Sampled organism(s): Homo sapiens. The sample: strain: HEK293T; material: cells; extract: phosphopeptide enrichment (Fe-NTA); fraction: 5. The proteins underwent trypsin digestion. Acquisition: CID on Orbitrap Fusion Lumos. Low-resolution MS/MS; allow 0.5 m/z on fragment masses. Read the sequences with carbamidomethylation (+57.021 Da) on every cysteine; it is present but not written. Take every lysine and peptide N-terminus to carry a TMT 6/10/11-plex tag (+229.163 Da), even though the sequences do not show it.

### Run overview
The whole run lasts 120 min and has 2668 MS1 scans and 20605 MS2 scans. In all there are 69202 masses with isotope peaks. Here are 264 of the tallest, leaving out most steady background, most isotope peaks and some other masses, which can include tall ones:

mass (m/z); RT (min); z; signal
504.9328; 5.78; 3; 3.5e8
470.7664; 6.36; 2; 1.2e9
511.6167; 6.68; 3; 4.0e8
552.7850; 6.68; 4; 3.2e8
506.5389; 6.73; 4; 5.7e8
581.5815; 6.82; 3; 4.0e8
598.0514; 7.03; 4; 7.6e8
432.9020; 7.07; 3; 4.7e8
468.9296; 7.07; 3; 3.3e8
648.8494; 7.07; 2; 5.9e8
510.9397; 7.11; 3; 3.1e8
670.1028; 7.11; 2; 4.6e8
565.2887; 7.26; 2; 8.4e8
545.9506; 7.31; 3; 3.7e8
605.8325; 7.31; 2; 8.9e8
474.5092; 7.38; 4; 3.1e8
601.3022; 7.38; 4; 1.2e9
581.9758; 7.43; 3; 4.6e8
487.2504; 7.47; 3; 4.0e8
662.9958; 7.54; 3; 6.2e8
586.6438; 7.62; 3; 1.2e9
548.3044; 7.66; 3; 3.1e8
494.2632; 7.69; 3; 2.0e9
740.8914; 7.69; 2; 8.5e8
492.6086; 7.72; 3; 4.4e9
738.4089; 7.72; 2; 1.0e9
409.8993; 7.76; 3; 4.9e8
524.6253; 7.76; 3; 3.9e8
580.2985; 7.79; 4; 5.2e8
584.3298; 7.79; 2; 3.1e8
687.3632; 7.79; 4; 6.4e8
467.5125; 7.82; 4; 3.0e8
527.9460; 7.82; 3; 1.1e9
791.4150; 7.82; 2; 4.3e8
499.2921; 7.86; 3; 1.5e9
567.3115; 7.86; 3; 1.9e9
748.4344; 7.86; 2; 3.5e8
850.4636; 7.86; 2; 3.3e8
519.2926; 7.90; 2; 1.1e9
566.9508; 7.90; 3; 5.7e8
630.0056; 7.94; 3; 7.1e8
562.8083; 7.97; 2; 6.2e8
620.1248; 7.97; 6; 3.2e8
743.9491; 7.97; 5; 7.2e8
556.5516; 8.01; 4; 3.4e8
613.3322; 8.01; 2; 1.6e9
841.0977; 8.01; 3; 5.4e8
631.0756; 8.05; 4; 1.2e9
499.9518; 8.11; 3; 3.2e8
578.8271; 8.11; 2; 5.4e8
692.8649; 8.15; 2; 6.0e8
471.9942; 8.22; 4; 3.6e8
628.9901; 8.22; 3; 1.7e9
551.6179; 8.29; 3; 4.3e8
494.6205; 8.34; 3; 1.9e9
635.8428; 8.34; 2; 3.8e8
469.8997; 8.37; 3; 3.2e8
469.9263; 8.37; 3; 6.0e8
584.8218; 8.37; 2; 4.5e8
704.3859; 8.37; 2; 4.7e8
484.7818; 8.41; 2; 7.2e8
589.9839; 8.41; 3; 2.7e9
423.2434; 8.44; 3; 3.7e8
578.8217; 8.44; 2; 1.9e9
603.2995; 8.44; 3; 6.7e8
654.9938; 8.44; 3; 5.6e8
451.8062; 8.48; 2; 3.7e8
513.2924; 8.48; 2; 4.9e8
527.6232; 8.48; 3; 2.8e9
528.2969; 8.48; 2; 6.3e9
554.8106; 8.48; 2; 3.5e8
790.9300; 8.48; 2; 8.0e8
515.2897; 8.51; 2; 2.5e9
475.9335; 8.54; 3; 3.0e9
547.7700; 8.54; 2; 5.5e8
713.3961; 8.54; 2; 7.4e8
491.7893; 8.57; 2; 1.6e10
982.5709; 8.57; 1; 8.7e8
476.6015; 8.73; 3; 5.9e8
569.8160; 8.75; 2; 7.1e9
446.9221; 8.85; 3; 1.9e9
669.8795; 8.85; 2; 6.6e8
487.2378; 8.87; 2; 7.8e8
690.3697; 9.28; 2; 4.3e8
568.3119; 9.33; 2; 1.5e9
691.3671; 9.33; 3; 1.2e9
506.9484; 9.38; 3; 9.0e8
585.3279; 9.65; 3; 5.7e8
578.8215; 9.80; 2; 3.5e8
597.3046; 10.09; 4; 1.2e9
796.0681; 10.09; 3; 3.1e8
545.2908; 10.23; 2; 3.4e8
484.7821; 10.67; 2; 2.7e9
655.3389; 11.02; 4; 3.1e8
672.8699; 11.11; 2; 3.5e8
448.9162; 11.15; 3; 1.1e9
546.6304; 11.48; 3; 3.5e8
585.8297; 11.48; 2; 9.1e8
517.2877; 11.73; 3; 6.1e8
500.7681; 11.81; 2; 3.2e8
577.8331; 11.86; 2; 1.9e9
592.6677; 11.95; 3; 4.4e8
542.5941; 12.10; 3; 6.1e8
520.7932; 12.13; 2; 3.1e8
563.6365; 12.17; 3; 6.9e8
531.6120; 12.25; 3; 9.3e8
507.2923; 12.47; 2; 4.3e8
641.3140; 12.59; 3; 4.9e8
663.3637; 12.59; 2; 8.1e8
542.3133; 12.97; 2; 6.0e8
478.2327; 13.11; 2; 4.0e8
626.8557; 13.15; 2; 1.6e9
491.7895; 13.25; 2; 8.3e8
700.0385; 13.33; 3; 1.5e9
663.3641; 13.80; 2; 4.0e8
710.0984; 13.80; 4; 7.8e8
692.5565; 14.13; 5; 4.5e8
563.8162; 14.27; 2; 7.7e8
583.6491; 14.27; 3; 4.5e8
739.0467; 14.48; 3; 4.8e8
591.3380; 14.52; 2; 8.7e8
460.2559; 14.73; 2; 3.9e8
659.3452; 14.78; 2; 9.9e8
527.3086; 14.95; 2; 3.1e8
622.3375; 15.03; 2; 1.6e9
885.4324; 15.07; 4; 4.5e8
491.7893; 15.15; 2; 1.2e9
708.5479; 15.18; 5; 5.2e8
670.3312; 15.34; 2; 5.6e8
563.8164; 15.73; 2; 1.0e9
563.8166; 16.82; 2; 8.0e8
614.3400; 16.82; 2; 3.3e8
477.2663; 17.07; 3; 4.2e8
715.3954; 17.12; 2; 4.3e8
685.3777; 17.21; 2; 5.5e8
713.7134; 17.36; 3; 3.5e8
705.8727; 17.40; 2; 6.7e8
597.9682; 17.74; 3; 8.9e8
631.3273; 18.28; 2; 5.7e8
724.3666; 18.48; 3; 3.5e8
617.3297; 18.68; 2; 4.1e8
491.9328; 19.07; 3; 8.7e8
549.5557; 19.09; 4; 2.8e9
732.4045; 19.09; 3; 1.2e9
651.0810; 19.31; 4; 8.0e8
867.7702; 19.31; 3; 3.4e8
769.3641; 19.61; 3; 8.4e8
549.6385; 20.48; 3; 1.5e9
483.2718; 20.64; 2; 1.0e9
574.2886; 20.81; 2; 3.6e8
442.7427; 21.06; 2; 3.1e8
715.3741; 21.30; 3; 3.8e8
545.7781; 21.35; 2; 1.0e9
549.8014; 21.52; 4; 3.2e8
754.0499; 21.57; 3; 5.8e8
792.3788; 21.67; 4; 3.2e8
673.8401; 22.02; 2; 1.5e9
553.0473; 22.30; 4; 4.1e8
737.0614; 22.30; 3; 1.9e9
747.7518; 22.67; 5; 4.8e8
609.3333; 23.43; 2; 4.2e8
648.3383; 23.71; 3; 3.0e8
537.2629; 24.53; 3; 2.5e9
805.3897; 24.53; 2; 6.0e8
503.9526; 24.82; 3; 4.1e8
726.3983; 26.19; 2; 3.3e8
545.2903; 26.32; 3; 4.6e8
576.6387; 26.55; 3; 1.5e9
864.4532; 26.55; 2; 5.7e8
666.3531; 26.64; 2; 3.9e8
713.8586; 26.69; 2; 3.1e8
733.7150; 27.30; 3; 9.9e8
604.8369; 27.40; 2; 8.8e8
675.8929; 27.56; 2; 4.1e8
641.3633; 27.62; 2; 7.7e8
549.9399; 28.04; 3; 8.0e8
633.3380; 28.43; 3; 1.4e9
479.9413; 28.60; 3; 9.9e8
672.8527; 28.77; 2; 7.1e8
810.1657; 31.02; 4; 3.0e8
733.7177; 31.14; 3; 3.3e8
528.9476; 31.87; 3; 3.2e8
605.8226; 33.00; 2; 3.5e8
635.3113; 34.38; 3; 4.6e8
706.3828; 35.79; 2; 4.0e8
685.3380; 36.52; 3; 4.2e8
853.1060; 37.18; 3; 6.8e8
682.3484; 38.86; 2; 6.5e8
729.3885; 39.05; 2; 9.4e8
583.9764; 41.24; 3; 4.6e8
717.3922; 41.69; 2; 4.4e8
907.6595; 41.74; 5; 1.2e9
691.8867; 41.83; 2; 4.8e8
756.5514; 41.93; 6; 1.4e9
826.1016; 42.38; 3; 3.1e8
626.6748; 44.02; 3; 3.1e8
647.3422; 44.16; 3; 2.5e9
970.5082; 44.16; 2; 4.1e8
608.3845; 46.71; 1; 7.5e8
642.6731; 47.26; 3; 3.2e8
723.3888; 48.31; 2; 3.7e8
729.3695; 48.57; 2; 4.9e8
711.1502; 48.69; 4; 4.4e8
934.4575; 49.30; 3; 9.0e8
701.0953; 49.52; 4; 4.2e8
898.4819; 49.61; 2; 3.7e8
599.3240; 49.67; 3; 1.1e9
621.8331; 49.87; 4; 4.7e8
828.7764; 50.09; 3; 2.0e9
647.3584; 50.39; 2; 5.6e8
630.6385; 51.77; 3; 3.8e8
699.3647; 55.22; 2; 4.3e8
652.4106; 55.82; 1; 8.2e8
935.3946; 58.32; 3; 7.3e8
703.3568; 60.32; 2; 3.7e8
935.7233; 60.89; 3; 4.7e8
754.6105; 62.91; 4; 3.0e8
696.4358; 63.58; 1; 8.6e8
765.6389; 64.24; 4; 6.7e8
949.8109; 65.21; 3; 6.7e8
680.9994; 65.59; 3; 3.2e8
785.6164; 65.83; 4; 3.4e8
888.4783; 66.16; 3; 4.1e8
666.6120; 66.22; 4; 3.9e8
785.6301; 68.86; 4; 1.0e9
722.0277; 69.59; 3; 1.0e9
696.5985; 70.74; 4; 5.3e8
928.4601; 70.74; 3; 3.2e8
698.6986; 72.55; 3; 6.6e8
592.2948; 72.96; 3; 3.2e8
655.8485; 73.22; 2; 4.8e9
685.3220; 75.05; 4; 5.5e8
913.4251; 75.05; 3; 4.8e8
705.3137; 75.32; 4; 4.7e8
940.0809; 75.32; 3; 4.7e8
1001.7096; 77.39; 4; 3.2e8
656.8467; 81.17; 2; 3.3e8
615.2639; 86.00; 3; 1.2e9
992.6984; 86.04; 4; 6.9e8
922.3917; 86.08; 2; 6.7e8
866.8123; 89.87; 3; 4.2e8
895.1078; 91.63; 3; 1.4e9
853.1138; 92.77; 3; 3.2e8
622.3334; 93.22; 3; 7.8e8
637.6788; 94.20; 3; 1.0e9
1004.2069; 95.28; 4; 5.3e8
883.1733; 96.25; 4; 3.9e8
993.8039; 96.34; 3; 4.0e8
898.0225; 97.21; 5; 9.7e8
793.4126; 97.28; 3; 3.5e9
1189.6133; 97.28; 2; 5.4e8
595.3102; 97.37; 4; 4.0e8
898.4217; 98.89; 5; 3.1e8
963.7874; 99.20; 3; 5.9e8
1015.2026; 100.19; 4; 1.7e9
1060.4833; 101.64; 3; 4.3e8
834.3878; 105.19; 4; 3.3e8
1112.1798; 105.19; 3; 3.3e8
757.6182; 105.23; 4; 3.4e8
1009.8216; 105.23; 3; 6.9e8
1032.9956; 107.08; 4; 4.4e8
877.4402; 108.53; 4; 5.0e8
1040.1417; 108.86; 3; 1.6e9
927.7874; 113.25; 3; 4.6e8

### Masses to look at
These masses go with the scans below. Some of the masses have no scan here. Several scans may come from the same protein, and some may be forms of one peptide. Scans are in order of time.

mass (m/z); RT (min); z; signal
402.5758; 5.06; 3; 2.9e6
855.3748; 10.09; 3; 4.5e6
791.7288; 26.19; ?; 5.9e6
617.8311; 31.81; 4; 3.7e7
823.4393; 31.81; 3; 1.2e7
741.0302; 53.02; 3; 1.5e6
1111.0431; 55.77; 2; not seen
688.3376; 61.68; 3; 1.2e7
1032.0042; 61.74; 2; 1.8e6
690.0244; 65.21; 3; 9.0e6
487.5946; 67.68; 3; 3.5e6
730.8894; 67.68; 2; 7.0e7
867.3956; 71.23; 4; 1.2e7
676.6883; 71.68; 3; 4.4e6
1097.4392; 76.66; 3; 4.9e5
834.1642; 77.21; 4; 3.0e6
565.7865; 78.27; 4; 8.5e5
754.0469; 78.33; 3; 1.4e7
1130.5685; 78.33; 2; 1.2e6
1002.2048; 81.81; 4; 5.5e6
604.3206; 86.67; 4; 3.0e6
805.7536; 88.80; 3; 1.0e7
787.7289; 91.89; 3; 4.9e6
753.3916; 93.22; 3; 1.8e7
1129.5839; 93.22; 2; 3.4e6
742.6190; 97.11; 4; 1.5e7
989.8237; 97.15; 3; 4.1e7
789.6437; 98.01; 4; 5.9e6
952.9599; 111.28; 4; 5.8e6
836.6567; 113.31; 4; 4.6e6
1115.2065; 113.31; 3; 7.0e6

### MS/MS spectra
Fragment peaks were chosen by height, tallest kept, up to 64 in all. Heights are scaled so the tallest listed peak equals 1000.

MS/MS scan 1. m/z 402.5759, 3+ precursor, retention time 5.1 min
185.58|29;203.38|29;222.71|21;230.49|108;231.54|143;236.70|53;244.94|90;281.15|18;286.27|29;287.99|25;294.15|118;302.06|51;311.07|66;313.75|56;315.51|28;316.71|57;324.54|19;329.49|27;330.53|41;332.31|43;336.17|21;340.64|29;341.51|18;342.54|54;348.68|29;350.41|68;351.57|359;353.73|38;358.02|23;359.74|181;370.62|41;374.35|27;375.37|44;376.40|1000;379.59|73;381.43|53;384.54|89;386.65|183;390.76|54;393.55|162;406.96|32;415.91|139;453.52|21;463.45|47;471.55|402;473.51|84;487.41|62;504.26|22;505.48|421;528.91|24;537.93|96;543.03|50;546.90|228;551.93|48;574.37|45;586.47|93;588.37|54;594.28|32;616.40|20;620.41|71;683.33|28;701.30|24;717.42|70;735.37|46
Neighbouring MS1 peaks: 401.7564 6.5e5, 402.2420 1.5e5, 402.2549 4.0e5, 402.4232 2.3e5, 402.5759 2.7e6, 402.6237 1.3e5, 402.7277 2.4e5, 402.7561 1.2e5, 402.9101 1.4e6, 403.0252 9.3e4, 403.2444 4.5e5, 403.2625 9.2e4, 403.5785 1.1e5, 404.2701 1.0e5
Annotated peaks: y1 at 376.40, y2 at 505.48, y3 at 620.41, b4 at 586.47, b4++ at 294.15, b5++ at 351.57, b6++ at 415.91
Peptide: SVLGDEK
How sure: leaning

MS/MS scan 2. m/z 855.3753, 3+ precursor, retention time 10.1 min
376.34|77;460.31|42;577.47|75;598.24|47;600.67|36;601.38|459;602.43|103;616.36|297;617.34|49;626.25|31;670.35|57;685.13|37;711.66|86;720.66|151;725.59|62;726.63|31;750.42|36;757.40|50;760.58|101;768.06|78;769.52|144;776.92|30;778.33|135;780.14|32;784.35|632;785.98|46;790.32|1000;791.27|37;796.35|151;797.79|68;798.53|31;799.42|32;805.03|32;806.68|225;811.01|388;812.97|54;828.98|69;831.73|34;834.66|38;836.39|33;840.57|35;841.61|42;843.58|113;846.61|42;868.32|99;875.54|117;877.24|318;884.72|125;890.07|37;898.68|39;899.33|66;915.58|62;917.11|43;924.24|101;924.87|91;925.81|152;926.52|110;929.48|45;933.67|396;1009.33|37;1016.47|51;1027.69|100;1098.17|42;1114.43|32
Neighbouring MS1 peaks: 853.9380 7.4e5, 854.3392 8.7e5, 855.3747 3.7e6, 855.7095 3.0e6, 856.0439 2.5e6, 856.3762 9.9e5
Annotated peaks: y1 at 376.34, y3 at 601.38, y7 at 1114.43, y14++ at 925.81, b2 at 460.31, y4-H3PO4 at 670.35, y4-H2O at 750.42, y5-H3PO4 at 798.53, y7-H3PO4 at 1016.47, y8-H3PO4++ at 577.47, b4-H3PO4 at 616.36, b13-H3PO4++ at 785.98, b15-H3PO4++ at 933.67, b12-H3PO4++ or y11-H3PO4++ at 720.66, b12-H2O++ or y11-H2O++ at 760.58, y11++ or b12++ at 769.52, y13++ or y14-H3PO4++ at 877.24, y6 or b7 at 1027.69, y3 iso1 at 602.43, b4-H3PO4 iso1 at 617.34
Peptide: TESS[Phospho]PSEASQHSMQS[Phospho]PQK
How sure: tentative
Alternative assignments: TESSPSEAS[Phospho]QHSMQS[Phospho]PQK (doubtful); TESSPS[Phospho]EASQHSMQS[Phospho]PQK (doubtful); TES[Phospho]SPSEASQHSMQS[Phospho]PQK (doubtful)

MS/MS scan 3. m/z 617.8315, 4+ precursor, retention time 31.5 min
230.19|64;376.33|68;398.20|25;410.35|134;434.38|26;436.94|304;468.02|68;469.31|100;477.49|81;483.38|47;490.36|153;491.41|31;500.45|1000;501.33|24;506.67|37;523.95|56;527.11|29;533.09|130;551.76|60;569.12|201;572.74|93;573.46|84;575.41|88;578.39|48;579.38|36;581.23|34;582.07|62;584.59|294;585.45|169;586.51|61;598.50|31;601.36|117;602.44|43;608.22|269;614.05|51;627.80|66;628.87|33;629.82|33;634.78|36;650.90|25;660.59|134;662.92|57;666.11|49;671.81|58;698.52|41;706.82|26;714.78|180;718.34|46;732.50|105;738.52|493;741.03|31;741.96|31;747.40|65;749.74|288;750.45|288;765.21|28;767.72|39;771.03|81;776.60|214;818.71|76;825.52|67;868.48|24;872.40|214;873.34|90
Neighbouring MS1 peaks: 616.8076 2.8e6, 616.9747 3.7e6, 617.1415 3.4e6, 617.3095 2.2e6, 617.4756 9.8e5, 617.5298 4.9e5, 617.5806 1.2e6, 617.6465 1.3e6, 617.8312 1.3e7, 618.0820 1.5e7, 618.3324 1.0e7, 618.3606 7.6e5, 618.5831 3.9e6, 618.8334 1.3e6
Annotated peaks: y1 at 376.33, y2 at 490.36, y4 at 718.34, y6 at 872.40, y6++ at 436.94, y9++ at 662.92, y12++ at 825.52, b2 at 398.20, b3 at 469.31, b6++ at 410.35, b9++ at 572.74, b10++ at 650.90, b11+++ at 477.49, b16+++ at 660.59, y3-H2O at 601.36, b12-H3PO4+++ at 500.45, b12+++ or b13-H3PO4+++ at 533.09, y12-H3PO4++ or y11++ at 776.60, y2 iso1 at 491.41, y3-H2O iso1 at 602.44, y6 iso1 at 873.34
Peptide: PAAPPRPLDRES[Phospho]PGVENK
How sure: confident

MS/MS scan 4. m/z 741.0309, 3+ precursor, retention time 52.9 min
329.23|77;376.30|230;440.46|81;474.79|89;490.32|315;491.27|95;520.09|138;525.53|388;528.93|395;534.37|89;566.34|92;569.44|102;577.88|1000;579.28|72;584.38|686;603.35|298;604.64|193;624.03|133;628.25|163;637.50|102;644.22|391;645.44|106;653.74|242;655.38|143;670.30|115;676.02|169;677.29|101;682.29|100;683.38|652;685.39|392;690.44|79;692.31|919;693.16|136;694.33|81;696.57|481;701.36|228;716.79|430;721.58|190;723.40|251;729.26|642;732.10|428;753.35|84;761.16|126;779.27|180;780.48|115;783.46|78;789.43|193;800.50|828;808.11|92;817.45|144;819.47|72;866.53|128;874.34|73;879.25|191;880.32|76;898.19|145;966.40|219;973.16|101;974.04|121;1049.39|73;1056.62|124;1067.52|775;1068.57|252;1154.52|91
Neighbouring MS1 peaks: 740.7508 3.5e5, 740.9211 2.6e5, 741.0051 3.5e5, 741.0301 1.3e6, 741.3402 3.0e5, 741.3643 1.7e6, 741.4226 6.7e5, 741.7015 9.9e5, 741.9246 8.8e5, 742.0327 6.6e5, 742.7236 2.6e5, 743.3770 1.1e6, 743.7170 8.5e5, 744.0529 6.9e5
Annotated peaks: y1 at 376.30, y2 at 490.32, y3 at 603.35, y4 at 732.10, y5 at 819.47, y8 at 1154.52, y8++ at 577.88, y9++ at 628.25, b6 at 879.25, b7 at 966.40, b8 at 1067.52, b8++ at 534.37, b14++ at 866.53, y8-H3PO4 at 1056.62, y8-H3PO4++ at 528.93, y9-H3PO4++ at 579.28, b8-H2O at 1049.39, b8-H2O++ at 525.53, b12-H3PO4++ at 696.57, b14-H3PO4++ at 817.45, y2 iso1 at 491.27, b6 iso1 at 880.32, b8 iso1 at 1068.57
Peptide: FTSQDASTPAS[Phospho]SELNK
How sure: fairly confident
Alternative assignments: FTSQDASTPASS[Phospho]ELNK (doubtful)

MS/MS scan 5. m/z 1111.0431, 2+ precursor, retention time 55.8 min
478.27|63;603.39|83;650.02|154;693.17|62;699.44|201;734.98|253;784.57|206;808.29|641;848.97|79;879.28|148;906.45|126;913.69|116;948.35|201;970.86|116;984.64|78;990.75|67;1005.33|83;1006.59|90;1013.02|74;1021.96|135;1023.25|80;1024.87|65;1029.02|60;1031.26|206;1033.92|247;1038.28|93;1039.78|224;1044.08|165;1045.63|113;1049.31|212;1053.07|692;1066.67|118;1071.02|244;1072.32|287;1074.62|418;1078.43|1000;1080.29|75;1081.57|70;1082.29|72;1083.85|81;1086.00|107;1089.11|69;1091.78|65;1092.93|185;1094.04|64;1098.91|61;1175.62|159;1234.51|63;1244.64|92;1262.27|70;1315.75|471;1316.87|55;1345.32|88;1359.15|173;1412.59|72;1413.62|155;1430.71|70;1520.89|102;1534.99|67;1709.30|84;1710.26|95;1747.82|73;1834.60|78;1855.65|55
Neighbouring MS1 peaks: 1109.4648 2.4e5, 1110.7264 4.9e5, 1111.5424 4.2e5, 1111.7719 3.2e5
Annotated peaks: y3 at 603.39, y6 at 906.45, y8 at 1074.62, y9 at 1175.62, y11 at 1413.62, b2 at 478.27, b4 at 693.17, b5 at 808.29, b6 at 879.28, y11-H3PO4 at 1315.75, y12-H3PO4 at 1430.71, b7-H3PO4 at 948.35, b8-H3PO4 at 1049.31, b15-H3PO4 at 1747.82, y10-H3PO4 or b9 at 1244.64, y11-H3PO4 iso1 at 1316.87
Peptide: FTSQDAS[Phospho]TPASSELNK
How sure: fairly confident
Alternative assignments: FTSQDAST[Phospho]PASSELNK (doubtful)

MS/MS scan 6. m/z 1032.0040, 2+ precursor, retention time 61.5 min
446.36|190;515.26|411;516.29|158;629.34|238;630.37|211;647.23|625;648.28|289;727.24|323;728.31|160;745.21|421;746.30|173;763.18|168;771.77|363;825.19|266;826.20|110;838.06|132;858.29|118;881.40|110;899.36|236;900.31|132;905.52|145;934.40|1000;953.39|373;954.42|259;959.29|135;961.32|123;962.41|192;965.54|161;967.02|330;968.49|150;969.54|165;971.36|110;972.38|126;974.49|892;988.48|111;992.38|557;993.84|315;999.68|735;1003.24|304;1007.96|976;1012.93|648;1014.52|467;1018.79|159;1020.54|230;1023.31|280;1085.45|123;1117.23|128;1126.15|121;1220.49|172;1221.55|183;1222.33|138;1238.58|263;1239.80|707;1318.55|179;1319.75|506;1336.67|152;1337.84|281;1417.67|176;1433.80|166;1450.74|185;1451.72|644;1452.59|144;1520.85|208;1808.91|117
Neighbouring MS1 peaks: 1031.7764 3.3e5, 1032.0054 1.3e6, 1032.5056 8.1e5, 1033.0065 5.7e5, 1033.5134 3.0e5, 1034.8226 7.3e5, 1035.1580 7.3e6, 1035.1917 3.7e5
Annotated peaks: y7 at 727.24, y13 at 1433.80, b2 at 446.36, b5 at 745.21, b6 at 858.29, b7 at 971.36, b9 at 1221.55, b10 at 1336.67, y7-H3PO4 at 629.34, y9-H3PO4 at 881.40, y9-H2O at 961.32, y9-NH3 at 962.41, y12-H3PO4 at 1220.49, b3-H2O at 515.26, b7-H2O at 953.39, y12 or b10-H2O at 1318.55, p-H2O++ at 1023.31, b3-H2O iso1 at 516.29, y7 iso1 at 728.31, b5 iso1 at 746.30, b7-H2O iso1 at 954.42
Peptide: SESPDLILHDS[Phospho]GVSAAR
How sure: tentative
Alternative assignments: SESPDLILHDSGVS[Phospho]AAR (doubtful); SES[Phospho]PDLILHDSGVSAAR (doubtful)

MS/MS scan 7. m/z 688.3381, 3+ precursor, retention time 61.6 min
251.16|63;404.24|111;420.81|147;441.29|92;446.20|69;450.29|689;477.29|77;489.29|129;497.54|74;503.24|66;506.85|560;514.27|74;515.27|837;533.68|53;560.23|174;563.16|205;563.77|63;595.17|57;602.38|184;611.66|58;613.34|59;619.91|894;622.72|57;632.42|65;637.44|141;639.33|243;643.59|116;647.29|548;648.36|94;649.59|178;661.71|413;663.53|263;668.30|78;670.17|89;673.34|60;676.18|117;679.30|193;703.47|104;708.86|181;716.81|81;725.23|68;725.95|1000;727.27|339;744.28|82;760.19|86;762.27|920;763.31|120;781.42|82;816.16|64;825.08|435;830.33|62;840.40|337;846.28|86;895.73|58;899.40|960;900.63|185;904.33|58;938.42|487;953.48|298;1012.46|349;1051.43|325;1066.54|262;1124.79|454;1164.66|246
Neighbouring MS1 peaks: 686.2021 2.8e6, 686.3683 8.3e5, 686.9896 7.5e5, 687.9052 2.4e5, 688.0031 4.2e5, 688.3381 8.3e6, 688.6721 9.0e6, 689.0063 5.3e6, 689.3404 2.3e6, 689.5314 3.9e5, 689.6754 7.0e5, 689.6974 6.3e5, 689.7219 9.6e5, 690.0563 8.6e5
Annotated peaks: y4 at 404.24, y5 at 503.24, y6 at 560.23, y7 at 647.29, y8 at 762.27, y9 at 899.40, y9++ at 450.29, y10 at 1012.46, y10++ at 506.85, y11++ at 563.16, y12++ at 619.91, y14++ at 725.95, b2 at 446.20, b3 at 613.34, b6 at 938.42, b7 at 1051.43, b8 at 1164.66, b10++ at 708.86, b13++ at 830.33, y9-H2O++ at 441.29, y13-H2O++ at 668.30, y14-H2O++ at 716.81, b3-H3PO4 at 515.27, b3-H2O at 595.17, b5-H3PO4 at 727.27, b6-H3PO4 at 840.40, b6-H3PO4++ at 420.81, b7-H3PO4 at 953.48, b8-H3PO4 at 1066.54, b8-H3PO4++ at 533.68, b9-H3PO4++ at 602.38, b11-H3PO4++ at 703.47, b16-H3PO4++ at 895.73, b14-H3PO4++ or y16-H3PO4++ at 825.08, y7 iso1 at 648.36, y8 iso1 at 763.31
Peptide: SES[Phospho]PDLILHDSGVSAAR
How sure: fairly confident
Alternative assignments: S[Phospho]ESPDLILHDSGVSAAR (doubtful)

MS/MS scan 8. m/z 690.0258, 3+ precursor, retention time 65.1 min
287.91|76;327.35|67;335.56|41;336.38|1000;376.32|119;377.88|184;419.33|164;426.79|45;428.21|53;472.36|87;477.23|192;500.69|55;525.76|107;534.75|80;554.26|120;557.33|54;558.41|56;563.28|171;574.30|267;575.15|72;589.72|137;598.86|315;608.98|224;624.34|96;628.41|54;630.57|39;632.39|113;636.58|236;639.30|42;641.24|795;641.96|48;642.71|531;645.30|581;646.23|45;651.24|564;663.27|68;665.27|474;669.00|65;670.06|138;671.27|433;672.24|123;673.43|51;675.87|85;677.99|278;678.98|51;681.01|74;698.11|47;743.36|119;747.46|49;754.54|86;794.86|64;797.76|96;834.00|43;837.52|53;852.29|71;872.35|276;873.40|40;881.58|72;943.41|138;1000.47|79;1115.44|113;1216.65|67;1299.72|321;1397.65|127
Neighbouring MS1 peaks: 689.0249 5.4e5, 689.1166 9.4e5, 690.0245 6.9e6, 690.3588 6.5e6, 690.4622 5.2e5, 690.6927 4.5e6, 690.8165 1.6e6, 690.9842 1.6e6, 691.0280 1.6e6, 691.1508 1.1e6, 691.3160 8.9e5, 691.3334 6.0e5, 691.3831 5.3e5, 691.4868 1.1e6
Annotated peaks: y1 at 376.32, y2 at 477.23, y3 at 574.30, y4 at 671.27, y4++ at 336.38, y5 at 852.29, y5++ at 426.79, y7++ at 534.75, y8++ at 563.28, y9++ at 598.86, y10++ at 663.27, b5 at 743.36, b6 at 872.35, b7 at 943.41, b7++ at 472.36, b8 at 1000.47, b8++ at 500.69, b9 at 1115.44, b9++ at 558.41, b10 at 1216.65, b10++ at 608.98, b11 at 1397.65, y5-H3PO4 at 754.54, y5-H3PO4++ at 377.88, y6-H3PO4++ at 428.21, y7-H2O++ at 525.76, y8-H2O++ at 554.26, y9-H2O++ at 589.72, b11-H3PO4 at 1299.72, b14-H3PO4++ at 797.76, y3 iso1 at 575.15, y4 iso1 at 672.24, b6 iso1 at 873.40
Peptide: VLDSVEAGDTT[Phospho]PPTK
How sure: confident

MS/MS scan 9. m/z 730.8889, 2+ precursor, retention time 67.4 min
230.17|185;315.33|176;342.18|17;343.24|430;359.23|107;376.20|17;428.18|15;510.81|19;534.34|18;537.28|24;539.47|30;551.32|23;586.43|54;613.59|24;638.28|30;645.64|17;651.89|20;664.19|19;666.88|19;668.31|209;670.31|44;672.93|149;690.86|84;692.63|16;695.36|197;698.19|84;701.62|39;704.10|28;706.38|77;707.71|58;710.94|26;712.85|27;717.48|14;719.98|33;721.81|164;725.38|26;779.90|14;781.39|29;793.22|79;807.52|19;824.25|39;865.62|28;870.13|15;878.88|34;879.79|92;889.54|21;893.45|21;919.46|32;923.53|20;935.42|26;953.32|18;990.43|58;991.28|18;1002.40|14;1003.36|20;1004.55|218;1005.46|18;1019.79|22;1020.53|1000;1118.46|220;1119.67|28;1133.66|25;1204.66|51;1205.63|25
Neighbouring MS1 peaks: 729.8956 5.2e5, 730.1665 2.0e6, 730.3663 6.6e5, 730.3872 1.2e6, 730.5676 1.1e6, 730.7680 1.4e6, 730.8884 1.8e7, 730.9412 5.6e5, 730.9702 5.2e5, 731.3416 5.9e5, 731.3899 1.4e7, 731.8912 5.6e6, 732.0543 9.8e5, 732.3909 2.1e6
Annotated peaks: y3 at 359.23, y7 at 793.22, y10 at 1118.46, b1 at 343.24, b3 at 539.47, b4 at 668.31, b5 at 725.38, b7 at 935.42, y4-H3PO4 at 428.18, y6-H3PO4 at 638.28, y7-H3PO4 at 695.36, y8-H3PO4 at 824.25, y9-H3PO4 at 923.53, y10-H3PO4 at 1020.53, b8-H3PO4 at 1004.55, a1 at 315.33, p-H2O++ at 721.81, b8-H3PO4 iso1 at 1005.46
Peptide: IPVEGPLS[Phospho]PSR
How sure: fairly confident

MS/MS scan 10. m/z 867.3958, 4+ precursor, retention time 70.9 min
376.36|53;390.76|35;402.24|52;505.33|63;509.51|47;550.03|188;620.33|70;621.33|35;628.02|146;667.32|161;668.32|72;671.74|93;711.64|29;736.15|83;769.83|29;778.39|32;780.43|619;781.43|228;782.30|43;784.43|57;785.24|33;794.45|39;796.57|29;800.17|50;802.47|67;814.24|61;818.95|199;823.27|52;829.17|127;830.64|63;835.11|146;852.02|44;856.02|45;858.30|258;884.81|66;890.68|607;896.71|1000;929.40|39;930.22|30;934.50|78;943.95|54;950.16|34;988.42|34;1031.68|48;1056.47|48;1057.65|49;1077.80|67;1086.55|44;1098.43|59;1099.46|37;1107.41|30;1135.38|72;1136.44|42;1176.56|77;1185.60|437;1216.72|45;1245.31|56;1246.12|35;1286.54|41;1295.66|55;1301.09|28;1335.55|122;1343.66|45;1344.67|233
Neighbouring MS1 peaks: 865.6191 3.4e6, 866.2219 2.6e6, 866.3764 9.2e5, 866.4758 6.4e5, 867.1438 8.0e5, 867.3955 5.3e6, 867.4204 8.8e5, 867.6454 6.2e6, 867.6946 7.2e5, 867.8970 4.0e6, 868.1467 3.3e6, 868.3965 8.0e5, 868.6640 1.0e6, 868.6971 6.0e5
Annotated peaks: y1 at 376.36, y2 at 505.33, y3 at 620.33, y7++ at 550.03, y8++ at 628.02, y9++ at 671.74, y10++ at 736.15, y13++ at 929.40, y20+++ at 896.71, b2 at 402.24, b5 at 667.32, b6 at 780.43, b16-H3PO4++ at 950.16, y19-H2O+++ or y19-NH3+++ at 858.30, y20-H2O+++ or y20-NH3+++ at 890.68, y3 iso1 at 621.33, b5 iso1 at 668.32, b6 iso1 at 781.43
Peptide: TAPPALPTGYDS[Phospho]EEEEESRPMSYDEK
How sure: tentative
Alternative assignments: TAPPALPT[Phospho]GYDSEEEEESRPMSYDEK (tentative); TAPPALPTGY[Phospho]DSEEEEESRPMSYDEK (doubtful)

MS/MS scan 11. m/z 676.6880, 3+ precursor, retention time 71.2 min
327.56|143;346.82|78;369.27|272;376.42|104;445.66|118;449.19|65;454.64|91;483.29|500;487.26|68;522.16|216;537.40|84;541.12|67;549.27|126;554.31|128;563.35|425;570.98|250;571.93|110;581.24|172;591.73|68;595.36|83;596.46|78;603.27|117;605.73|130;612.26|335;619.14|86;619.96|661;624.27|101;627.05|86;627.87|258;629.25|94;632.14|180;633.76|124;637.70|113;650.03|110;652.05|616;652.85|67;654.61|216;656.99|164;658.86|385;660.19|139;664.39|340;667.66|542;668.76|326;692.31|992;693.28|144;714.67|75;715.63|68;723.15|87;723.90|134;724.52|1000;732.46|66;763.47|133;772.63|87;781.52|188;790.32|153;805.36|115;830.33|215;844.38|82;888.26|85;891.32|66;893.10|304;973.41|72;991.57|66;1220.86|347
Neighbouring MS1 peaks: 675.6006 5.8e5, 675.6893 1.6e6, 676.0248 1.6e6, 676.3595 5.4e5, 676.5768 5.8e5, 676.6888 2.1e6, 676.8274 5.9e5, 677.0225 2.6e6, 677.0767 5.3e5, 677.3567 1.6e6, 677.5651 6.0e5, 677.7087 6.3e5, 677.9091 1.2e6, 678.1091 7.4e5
Annotated peaks: y3 at 369.27, y5 at 595.36, y6 at 692.31, y6++ at 346.82, y7 at 805.36, y9++ at 522.16, y10++ at 570.98, y13++ at 724.52, b3 at 581.24, b6 at 888.26, b9++ at 612.26, b6-H3PO4 at 790.32, b9-H3PO4++ at 563.35, b9-H2O++ at 603.27, b10-H3PO4++ at 619.96, b13-H3PO4++ at 781.52, b3-H3PO4 or y13+++ at 483.29, b4-H2O or b10-H2O++ at 660.19, b13++ or b14-H3PO4++ at 830.33, y6 iso1 at 693.28
Peptide: SPS[Phospho]PPLPTHIPPEPPR
How sure: tentative
Alternative assignments: S[Phospho]PSPPLPTHIPPEPPR (tentative)

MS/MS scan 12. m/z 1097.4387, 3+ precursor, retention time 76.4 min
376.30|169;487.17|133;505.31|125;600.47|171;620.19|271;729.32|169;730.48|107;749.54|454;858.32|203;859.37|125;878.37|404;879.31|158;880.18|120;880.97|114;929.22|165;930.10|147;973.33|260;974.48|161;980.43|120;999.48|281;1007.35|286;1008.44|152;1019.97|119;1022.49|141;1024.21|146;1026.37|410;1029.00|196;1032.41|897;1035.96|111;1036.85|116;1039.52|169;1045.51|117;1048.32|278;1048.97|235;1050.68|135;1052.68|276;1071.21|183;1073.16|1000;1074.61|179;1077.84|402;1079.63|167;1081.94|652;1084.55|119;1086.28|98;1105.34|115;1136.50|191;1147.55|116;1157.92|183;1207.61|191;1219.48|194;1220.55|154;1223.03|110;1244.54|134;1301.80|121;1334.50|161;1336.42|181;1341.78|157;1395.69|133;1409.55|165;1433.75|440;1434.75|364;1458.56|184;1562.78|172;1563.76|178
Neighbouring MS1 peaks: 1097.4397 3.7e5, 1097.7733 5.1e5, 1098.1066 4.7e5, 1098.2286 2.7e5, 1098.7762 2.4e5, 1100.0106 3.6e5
Annotated peaks: y1 at 376.30, y2 at 505.31, y3 at 620.19, y4 at 749.54, y5 at 878.37, y6 at 1007.35, y7 at 1136.50, y12++ at 929.22, b4 at 600.47, b5 at 729.32, b6 at 858.32, b7 at 973.33, b9 at 1219.48, b10 at 1334.50, b11 at 1433.75, b12 at 1562.78, b16++ at 1077.84, b16-H3PO4++ at 1029.00, b18-H3PO4++ at 1157.92, b6 iso1 at 859.37, y5 iso1 at 879.31, b7 iso1 at 974.48, y6 iso1 at 1008.44, b9 iso1 at 1220.55, b11 iso1 at 1434.75, b12 iso1 at 1563.76
Peptide: VSALEEDMDDVES[Phospho]S[Phospho]EEEEEEDEK
How sure: confident

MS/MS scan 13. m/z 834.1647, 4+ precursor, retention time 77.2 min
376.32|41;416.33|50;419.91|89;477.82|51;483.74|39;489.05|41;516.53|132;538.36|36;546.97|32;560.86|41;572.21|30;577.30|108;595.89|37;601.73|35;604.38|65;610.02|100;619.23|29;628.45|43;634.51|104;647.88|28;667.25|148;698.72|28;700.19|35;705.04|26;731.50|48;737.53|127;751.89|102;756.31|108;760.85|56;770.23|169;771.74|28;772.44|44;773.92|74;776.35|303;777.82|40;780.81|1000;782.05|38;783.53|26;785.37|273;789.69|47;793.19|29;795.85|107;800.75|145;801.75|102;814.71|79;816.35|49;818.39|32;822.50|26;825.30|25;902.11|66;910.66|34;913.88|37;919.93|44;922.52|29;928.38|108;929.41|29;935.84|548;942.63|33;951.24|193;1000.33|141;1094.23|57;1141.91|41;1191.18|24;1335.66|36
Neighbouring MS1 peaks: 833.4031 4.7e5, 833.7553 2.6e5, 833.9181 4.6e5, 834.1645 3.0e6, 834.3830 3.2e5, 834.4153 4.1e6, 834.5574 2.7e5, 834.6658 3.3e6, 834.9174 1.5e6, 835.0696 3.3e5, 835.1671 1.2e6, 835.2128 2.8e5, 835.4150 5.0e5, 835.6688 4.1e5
Annotated peaks: y1 at 376.32, y3 at 604.38, y5++ at 419.91, y13++ at 1000.33, y13+++ at 667.25, y16+++ at 770.23, b2 at 416.33, b6 at 772.44, b11 at 1335.66, y13-H3PO4++ at 951.24, y13-H3PO4+++ at 634.51, b8-H3PO4 at 928.38, b12-H3PO4++ at 647.88, b8-H3PO4 iso1 at 929.41
Peptide: SVPGTTSS[Phospho]PLVGDIS[Phospho]PKSS[Phospho]PHEVK
How sure: tentative
Alternative assignments: SVPGTTS[Phospho]SPLVGDIS[Phospho]PKSS[Phospho]PHEVK (doubtful); SVPGTTSS[Phospho]PLVGDIS[Phospho]PKS[Phospho]SPHEVK (doubtful)

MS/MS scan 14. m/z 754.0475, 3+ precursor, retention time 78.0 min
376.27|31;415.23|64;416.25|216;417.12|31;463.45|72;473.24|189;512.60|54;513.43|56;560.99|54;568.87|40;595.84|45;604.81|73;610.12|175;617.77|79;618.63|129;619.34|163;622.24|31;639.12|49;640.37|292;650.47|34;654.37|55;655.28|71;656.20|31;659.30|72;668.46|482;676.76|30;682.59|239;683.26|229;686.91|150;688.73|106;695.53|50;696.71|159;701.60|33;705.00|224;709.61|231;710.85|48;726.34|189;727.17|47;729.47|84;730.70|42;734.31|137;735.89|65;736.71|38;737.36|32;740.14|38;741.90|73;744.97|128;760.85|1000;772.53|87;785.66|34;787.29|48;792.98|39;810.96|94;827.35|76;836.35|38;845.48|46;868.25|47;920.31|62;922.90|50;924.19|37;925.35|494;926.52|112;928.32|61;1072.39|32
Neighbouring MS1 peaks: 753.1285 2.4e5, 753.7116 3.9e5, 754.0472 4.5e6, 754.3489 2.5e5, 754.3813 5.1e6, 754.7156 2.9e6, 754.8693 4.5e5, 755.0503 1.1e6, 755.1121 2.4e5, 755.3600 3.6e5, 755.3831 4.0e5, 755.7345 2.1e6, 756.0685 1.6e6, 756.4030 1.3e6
Annotated peaks: y1 at 376.27, y2 at 473.24, y3 at 640.37, y6 at 925.35, y9++ at 617.77, y11++ at 744.97, y15++ at 922.90, b2 at 416.25, b6 at 772.53, b11++ at 668.46, b12++ at 696.71, b14++ at 810.96, y4-H3PO4 at 655.28, y6-H3PO4 at 827.35, y9-H3PO4++ at 568.87, b2 iso1 at 417.12, y4-H3PO4 iso1 at 656.20
Peptide: SVPGTTSS[Phospho]PLVGDIS[Phospho]PK
How sure: fairly confident
Alternative assignments: SVPGTTS[Phospho]SPLVGDIS[Phospho]PK (doubtful)

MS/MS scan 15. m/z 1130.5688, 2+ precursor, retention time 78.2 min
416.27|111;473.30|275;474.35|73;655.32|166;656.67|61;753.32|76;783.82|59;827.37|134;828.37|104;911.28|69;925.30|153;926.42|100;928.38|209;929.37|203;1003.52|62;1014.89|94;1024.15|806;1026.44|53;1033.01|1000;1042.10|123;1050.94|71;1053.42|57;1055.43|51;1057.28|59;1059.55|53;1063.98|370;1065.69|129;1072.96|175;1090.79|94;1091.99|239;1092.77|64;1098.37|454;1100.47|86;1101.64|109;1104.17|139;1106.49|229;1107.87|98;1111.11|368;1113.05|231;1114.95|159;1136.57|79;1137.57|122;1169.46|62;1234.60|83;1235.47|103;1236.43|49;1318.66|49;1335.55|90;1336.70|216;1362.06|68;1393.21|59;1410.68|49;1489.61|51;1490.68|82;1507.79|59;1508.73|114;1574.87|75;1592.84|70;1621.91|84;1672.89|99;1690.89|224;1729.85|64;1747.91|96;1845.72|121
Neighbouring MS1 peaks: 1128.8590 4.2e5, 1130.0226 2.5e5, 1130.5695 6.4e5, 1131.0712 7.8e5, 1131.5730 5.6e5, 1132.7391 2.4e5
Annotated peaks: y2 at 473.30, y4 at 753.32, y6 at 925.30, y7 at 1024.15, y8 at 1137.57, y9 at 1234.60, y13 at 1690.89, y14 at 1747.91, b2 at 416.27, b8 at 1026.44, b11 at 1335.55, b13 at 1507.79, y4-H3PO4 at 655.32, y6-H3PO4 at 827.37, y9-H3PO4 at 1136.57, y13-H2O at 1672.89, y14-H2O at 1729.85, b8-H3PO4 at 928.38, b11-NH3 at 1318.66, b13-H2O at 1489.61, y2 iso1 at 474.35
Peptide: SVPGTTSS[Phospho]PLVGDIS[Phospho]PK
How sure: tentative
Alternative assignments: SVPGTT[Phospho]SSPLVGDIS[Phospho]PK (doubtful); SVPGT[Phospho]TSSPLVGDIS[Phospho]PK (doubtful); SVPGTTS[Phospho]SPLVGDIS[Phospho]PK (doubtful)

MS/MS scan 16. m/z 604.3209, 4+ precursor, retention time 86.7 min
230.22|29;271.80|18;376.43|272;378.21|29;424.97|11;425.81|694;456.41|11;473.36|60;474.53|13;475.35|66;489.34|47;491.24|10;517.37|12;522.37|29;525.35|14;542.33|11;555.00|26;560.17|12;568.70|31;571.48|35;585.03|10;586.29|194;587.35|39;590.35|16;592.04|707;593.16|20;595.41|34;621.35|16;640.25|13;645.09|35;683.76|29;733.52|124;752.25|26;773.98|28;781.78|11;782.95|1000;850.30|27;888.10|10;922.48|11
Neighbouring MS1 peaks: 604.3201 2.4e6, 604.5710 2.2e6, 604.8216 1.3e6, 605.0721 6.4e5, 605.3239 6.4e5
Annotated peaks: y1 at 376.43, y2 at 473.36, y5 at 850.30, y5++ at 425.81, y6++ at 475.35, b9++ at 683.76, b10++ at 733.52, b11++ at 782.95, b11-H2O++ at 773.98, y2 iso1 at 474.53
Peptide: RS[Phospho]PQQTVPYVVPLS[Phospho]PK
How sure: tentative
Alternative assignments: RSPQQTVPY[Phospho]VVPLS[Phospho]PK (doubtful); RSPQQT[Phospho]VPYVVPLS[Phospho]PK (doubtful)

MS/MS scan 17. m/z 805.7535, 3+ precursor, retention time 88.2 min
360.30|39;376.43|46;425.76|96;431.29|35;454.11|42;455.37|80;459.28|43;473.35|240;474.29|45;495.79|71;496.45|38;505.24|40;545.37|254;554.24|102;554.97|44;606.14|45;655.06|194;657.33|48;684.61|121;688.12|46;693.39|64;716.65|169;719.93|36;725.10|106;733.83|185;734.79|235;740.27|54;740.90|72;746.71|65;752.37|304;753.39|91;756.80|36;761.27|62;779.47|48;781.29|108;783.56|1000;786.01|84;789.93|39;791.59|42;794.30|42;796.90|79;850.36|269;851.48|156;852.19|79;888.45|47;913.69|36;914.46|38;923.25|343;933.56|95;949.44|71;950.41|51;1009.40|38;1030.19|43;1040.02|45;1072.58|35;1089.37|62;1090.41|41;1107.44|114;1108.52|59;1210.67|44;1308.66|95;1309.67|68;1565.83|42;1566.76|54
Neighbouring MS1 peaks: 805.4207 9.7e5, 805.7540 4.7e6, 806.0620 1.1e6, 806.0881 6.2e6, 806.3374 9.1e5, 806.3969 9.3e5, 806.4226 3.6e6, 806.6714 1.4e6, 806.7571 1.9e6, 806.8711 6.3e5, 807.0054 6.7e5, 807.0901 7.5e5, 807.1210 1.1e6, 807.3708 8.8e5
Annotated peaks: y1 at 376.43, y5 at 850.36, y5++ at 425.76, y6 at 949.44, y9 at 1308.66, y9++ at 655.06, b7 at 1107.44, b9++ at 684.61, b10++ at 733.83, b11 at 1565.83, b11++ at 783.56, b13++ at 888.45, y5-H3PO4 at 752.37, y9-H3PO4 at 1210.67, y11-H2O++ at 786.01, b7-H3PO4 at 1009.40, b7-H2O++ at 545.37, b10-H2O++ at 725.10, b11-H3PO4++ at 734.79, y2-H2O or b2-H2O at 455.37, y2 or b2 at 473.35, b7++ or b8-H3PO4++ at 554.24, y6 iso1 at 950.41, b7 iso1 at 1108.52
Peptide: RSPQQ[Deamidated]T[Phospho]VPYVVPLS[Phospho]PK
How sure: tentative
Alternative assignments: RSPQ[Deamidated]QT[Phospho]VPYVVPLS[Phospho]PK (tentative)

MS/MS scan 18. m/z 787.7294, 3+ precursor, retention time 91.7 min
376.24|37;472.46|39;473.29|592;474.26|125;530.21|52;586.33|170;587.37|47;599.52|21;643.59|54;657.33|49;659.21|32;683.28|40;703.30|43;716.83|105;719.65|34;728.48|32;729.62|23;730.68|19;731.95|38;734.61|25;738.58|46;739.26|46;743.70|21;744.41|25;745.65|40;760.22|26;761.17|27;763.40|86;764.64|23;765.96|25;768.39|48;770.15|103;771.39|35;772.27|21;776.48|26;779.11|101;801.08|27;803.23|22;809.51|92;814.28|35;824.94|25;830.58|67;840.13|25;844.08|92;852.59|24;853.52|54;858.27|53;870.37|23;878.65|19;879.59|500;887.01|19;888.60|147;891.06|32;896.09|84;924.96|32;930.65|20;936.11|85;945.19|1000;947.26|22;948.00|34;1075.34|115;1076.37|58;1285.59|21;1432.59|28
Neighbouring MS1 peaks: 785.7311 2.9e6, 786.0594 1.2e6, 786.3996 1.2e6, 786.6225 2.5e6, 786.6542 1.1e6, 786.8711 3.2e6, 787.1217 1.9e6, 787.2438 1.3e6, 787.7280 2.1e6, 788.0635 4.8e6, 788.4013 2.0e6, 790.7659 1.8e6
Annotated peaks: y1 at 376.24, y2 at 473.29, y3 at 586.33, y4 at 657.33, y5 at 744.41, b4 at 760.22, b7 at 1075.34, b9 at 1285.59, b10 at 1432.59, b10++ at 716.83, b13++ at 809.51, b15++ at 888.60, b16++ at 945.19, b11-H3PO4++ at 703.30, b12-H3PO4++ at 731.95, b14-H2O++ at 844.08, b15-H2O++ at 879.59, b16-H3PO4++ at 896.09, b16-H2O++ at 936.11, y2 iso1 at 474.26, y3 iso1 at 587.37, b7 iso1 at 1076.37
Peptide: EYAS[Phospho]EGEPLFAGGSAIPK
How sure: fairly confident
Alternative assignments: EY[Phospho]ASEGEPLFAGGSAIPK (doubtful)

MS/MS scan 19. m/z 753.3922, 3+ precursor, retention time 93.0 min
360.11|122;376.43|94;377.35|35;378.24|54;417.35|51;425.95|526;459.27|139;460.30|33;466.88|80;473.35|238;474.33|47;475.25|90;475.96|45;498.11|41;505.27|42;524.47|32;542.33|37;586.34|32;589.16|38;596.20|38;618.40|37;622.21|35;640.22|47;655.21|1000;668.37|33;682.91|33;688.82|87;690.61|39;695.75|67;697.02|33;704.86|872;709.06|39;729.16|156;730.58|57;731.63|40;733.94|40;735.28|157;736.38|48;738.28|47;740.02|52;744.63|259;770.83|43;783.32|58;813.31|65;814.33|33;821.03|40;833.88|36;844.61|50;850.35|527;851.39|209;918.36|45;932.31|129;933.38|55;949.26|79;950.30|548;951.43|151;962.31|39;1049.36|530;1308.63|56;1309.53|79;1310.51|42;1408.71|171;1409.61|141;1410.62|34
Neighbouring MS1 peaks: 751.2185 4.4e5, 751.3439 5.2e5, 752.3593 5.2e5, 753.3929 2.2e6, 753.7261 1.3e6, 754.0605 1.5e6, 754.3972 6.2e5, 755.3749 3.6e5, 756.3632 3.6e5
Annotated peaks: y1 at 376.43, y2 at 473.35, y3 at 640.22, y5 at 850.35, y5++ at 425.95, y9 at 1308.63, b6 at 950.30, b9 at 1309.53, b10 at 1408.71, y3-H3PO4 at 542.33, y4-H2O at 735.28, y13-H3PO4++ at 833.88, b11-H2O++ at 744.63, b13-H3PO4++ at 844.61, b7-H3PO4++ or y6++ at 475.25, b9++ or y9++ at 655.21, b10++ or y10++ at 704.86, b6-H2O or y6-NH3 at 932.31, y2 iso1 at 474.33, b6 iso1 at 951.43, b9 iso1 at 1310.51, b10 iso1 at 1409.61
Peptide: S[Phospho]PQQTVPYVVPLS[Phospho]PK
How sure: fairly confident
Alternative assignments: SPQQTVPY[Phospho]VVPLS[Phospho]PK (doubtful)

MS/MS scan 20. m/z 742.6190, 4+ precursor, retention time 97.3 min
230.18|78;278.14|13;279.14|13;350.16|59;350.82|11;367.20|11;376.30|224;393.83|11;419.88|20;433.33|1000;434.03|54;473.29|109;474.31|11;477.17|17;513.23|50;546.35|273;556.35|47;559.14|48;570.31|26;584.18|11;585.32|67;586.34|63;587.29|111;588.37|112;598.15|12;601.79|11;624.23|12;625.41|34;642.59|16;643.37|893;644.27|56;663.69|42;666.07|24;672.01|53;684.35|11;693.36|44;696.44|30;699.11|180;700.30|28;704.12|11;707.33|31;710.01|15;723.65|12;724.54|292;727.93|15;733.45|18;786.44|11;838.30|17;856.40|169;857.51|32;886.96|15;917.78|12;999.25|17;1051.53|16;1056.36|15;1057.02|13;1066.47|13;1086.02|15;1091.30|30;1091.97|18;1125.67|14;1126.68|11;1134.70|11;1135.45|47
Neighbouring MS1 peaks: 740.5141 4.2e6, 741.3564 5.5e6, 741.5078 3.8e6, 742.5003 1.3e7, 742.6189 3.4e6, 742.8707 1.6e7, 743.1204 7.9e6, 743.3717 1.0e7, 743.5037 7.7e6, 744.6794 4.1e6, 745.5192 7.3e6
Annotated peaks: y1 at 376.30, y2 at 473.29, y4 at 699.11, y4++ at 350.16, b3 at 559.14, b6 at 856.40, y3-NH3 at 585.32, y2 iso1 at 474.31, y4 iso1 at 700.30
Peptide: LSEPSLPIEDS[Phospho]QDLYNASPEPK
How sure: fairly confident
Alternative assignments: LSEPSLPIEDSQDLY[Phospho]NASPEPK (doubtful)

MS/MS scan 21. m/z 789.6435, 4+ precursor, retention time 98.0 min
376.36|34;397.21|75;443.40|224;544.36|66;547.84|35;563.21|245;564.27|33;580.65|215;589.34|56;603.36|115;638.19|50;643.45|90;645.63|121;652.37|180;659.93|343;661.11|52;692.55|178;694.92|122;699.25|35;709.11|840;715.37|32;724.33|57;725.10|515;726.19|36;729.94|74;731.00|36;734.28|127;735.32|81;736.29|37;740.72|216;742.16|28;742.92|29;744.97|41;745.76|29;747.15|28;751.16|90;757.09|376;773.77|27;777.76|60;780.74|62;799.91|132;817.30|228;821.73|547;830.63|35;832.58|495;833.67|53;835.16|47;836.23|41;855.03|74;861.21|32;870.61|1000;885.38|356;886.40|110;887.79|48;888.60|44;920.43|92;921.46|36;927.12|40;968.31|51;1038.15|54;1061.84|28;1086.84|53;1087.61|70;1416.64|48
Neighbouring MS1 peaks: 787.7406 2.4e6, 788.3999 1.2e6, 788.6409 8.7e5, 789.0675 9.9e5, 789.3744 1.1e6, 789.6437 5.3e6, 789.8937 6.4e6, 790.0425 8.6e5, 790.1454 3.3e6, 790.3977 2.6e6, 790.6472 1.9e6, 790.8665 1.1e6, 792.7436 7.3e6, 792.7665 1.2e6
Annotated peaks: y1 at 376.36, y3 at 544.36, y6 at 885.38, y6++ at 443.40, y14++ at 927.12, y20+++ at 832.58, y22+++ at 920.43, b1 at 397.21, b6 at 968.31, b9++ at 652.37, b3-H3PO4 at 563.21, b9-H3PO4++ at 603.36, b9-H2O++ or b3-H2O at 643.45, b10-H3PO4++ or y10-H3PO4++ at 659.93, b10++ or y10++ at 709.11, b12-H3PO4++ or b11++ at 757.09, y13++ or b13++ at 870.61, b3-H3PO4 iso1 at 564.27, y6 iso1 at 886.40
Peptide: S[Phospho]PS[Phospho]PPLPTHIPPEPPRT[Phospho]PPFPAK
How sure: fairly confident

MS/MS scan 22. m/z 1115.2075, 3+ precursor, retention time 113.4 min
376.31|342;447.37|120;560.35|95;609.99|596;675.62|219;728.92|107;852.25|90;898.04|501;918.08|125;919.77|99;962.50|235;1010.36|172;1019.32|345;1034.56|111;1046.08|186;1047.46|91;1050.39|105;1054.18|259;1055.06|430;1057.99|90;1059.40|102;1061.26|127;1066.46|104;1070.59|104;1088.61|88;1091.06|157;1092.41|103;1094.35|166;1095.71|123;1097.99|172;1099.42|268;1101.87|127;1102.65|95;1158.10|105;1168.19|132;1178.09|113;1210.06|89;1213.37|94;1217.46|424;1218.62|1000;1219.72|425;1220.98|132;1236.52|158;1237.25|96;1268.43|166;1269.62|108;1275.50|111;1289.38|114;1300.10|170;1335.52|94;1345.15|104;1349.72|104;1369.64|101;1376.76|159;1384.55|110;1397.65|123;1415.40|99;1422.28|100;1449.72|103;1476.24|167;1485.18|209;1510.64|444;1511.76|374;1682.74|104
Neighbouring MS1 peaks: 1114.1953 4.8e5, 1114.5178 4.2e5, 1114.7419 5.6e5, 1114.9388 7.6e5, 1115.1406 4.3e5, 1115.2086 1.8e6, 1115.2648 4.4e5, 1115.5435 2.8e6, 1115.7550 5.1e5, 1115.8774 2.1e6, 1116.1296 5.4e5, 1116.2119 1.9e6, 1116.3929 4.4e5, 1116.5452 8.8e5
Annotated peaks: y1 at 376.31, y2 at 447.37, y3 at 560.35, y4 at 675.62, y7 at 1050.39, y8 at 1236.52, y20++ at 1289.38, b6 at 1010.36, b8 at 1268.43, b9 at 1397.65, b10 at 1510.64, b13++ at 898.04, b14++ at 962.50, b15++ at 1019.32, b20++ at 1335.52, y8-H2O at 1218.62, y8-H2O iso1 at 1219.72, b8 iso1 at 1269.62, b10 iso1 at 1511.76
Peptide: S[Phospho]LQENEEEEIGNLELAWDM[Oxidation]LDLAK
How sure: fairly confident
Alternative assignments: S[Phospho]LQENEEEEIGNLELAW[Oxidation]DMLDLAK (doubtful)

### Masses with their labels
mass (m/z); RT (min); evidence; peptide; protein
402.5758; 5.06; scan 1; SVLGDEK (uncertain); CIT, if the peptide is right
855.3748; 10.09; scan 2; TESS[Phospho]PSEASQHSMQS[Phospho]PQK (site uncertain); SCML2
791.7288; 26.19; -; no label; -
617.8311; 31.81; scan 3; PAAPPRPLDRES[Phospho]PGVENK; BCL9
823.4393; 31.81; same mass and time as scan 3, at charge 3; PAAPPRPLDRES[Phospho]PGVENK; BCL9
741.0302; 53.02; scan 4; FTSQDASTPAS[Phospho]SELNK (site uncertain); CLSPN
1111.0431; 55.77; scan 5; FTSQDAS[Phospho]TPASSELNK (site uncertain); CLSPN
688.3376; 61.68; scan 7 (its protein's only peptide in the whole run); SES[Phospho]PDLILHDSGVSAAR (site uncertain); SP9 (rests on one peptide)
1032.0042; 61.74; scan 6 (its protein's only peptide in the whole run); SESPDLILHDS[Phospho]GVSAAR (site uncertain); SP9 (rests on one peptide)
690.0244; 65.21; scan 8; VLDSVEAGDTT[Phospho]PPTK; PHACTR4
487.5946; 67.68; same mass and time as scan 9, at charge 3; IPVEGPLS[Phospho]PSR; BCL9
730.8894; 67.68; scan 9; IPVEGPLS[Phospho]PSR; BCL9
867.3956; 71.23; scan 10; TAPPALPTGYDS[Phospho]EEEEESRPMSYDEK (site uncertain); BRD2
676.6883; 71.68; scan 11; SPS[Phospho]PPLPTHIPPEPPR (site uncertain); PHACTR4
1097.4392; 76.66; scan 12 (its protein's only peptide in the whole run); VSALEEDMDDVES[Phospho]S[Phospho]EEEEEEDEK; PRPF38A (rests on one peptide)
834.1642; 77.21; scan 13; SVPGTTSS[Phospho]PLVGDIS[Phospho]PKSS[Phospho]PHEVK (site uncertain); SCML2
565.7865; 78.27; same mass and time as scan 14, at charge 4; SVPGTTSS[Phospho]PLVGDIS[Phospho]PK (site uncertain); SCML2
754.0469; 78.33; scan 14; SVPGTTSS[Phospho]PLVGDIS[Phospho]PK (site uncertain); SCML2
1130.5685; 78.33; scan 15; SVPGTTSS[Phospho]PLVGDIS[Phospho]PK (site uncertain); SCML2
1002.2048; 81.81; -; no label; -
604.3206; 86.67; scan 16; RS[Phospho]PQQTVPYVVPLS[Phospho]PK (site uncertain); SCML2
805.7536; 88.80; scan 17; RSPQQ[Deamidated]T[Phospho]VPYVVPLS[Phospho]PK (uncertain); SCML2
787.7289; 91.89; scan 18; EYAS[Phospho]EGEPLFAGGSAIPK (site uncertain); SCML2
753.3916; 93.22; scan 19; S[Phospho]PQQTVPYVVPLS[Phospho]PK (site uncertain); SCML2
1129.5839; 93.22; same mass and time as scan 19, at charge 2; S[Phospho]PQQTVPYVVPLS[Phospho]PK (site uncertain); SCML2
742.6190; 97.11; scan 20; LSEPSLPIEDS[Phospho]QDLYNASPEPK (site uncertain); CLSPN
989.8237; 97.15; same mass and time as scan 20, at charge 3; LSEPSLPIEDS[Phospho]QDLYNASPEPK (site uncertain); CLSPN
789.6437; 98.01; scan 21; S[Phospho]PS[Phospho]PPLPTHIPPEPPRT[Phospho]PPFPAK; PHACTR4
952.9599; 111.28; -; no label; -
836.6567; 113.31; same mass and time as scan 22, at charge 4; S[Phospho]LQENEEEEIGNLELAWDM[Oxidation]LDLAK (site uncertain); NASP
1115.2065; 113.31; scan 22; S[Phospho]LQENEEEEIGNLELAWDM[Oxidation]LDLAK (site uncertain); NASP

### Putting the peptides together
- Scans 2, 13, 14, 15, 16, 17, 18 and 19: 6 peptides of Sex comb on midleg-like protein 2 (SCML2, Q9UQR0). These scans cover residues 253-270, 498-513, 519-536 and 576-599 of its 700 residues.
- Scans 3 and 9: 2 peptides of B-cell CLL/lymphoma 9 protein (BCL9, O00512). These scans cover residues 267-284 and 680-690 of its 1426 residues.
- Scans 4, 5 and 20: 2 peptides of Claspin (CLSPN, Q9HAW4). These scans cover residues 829-850 and 948-963 of its 1339 residues.
- Scans 8, 11 and 21: 3 peptides of Phosphatase and actin regulator 4 (PHACTR4, Q8IZ21). These scans cover residues 18-32 and 342-364 of its 702 residues.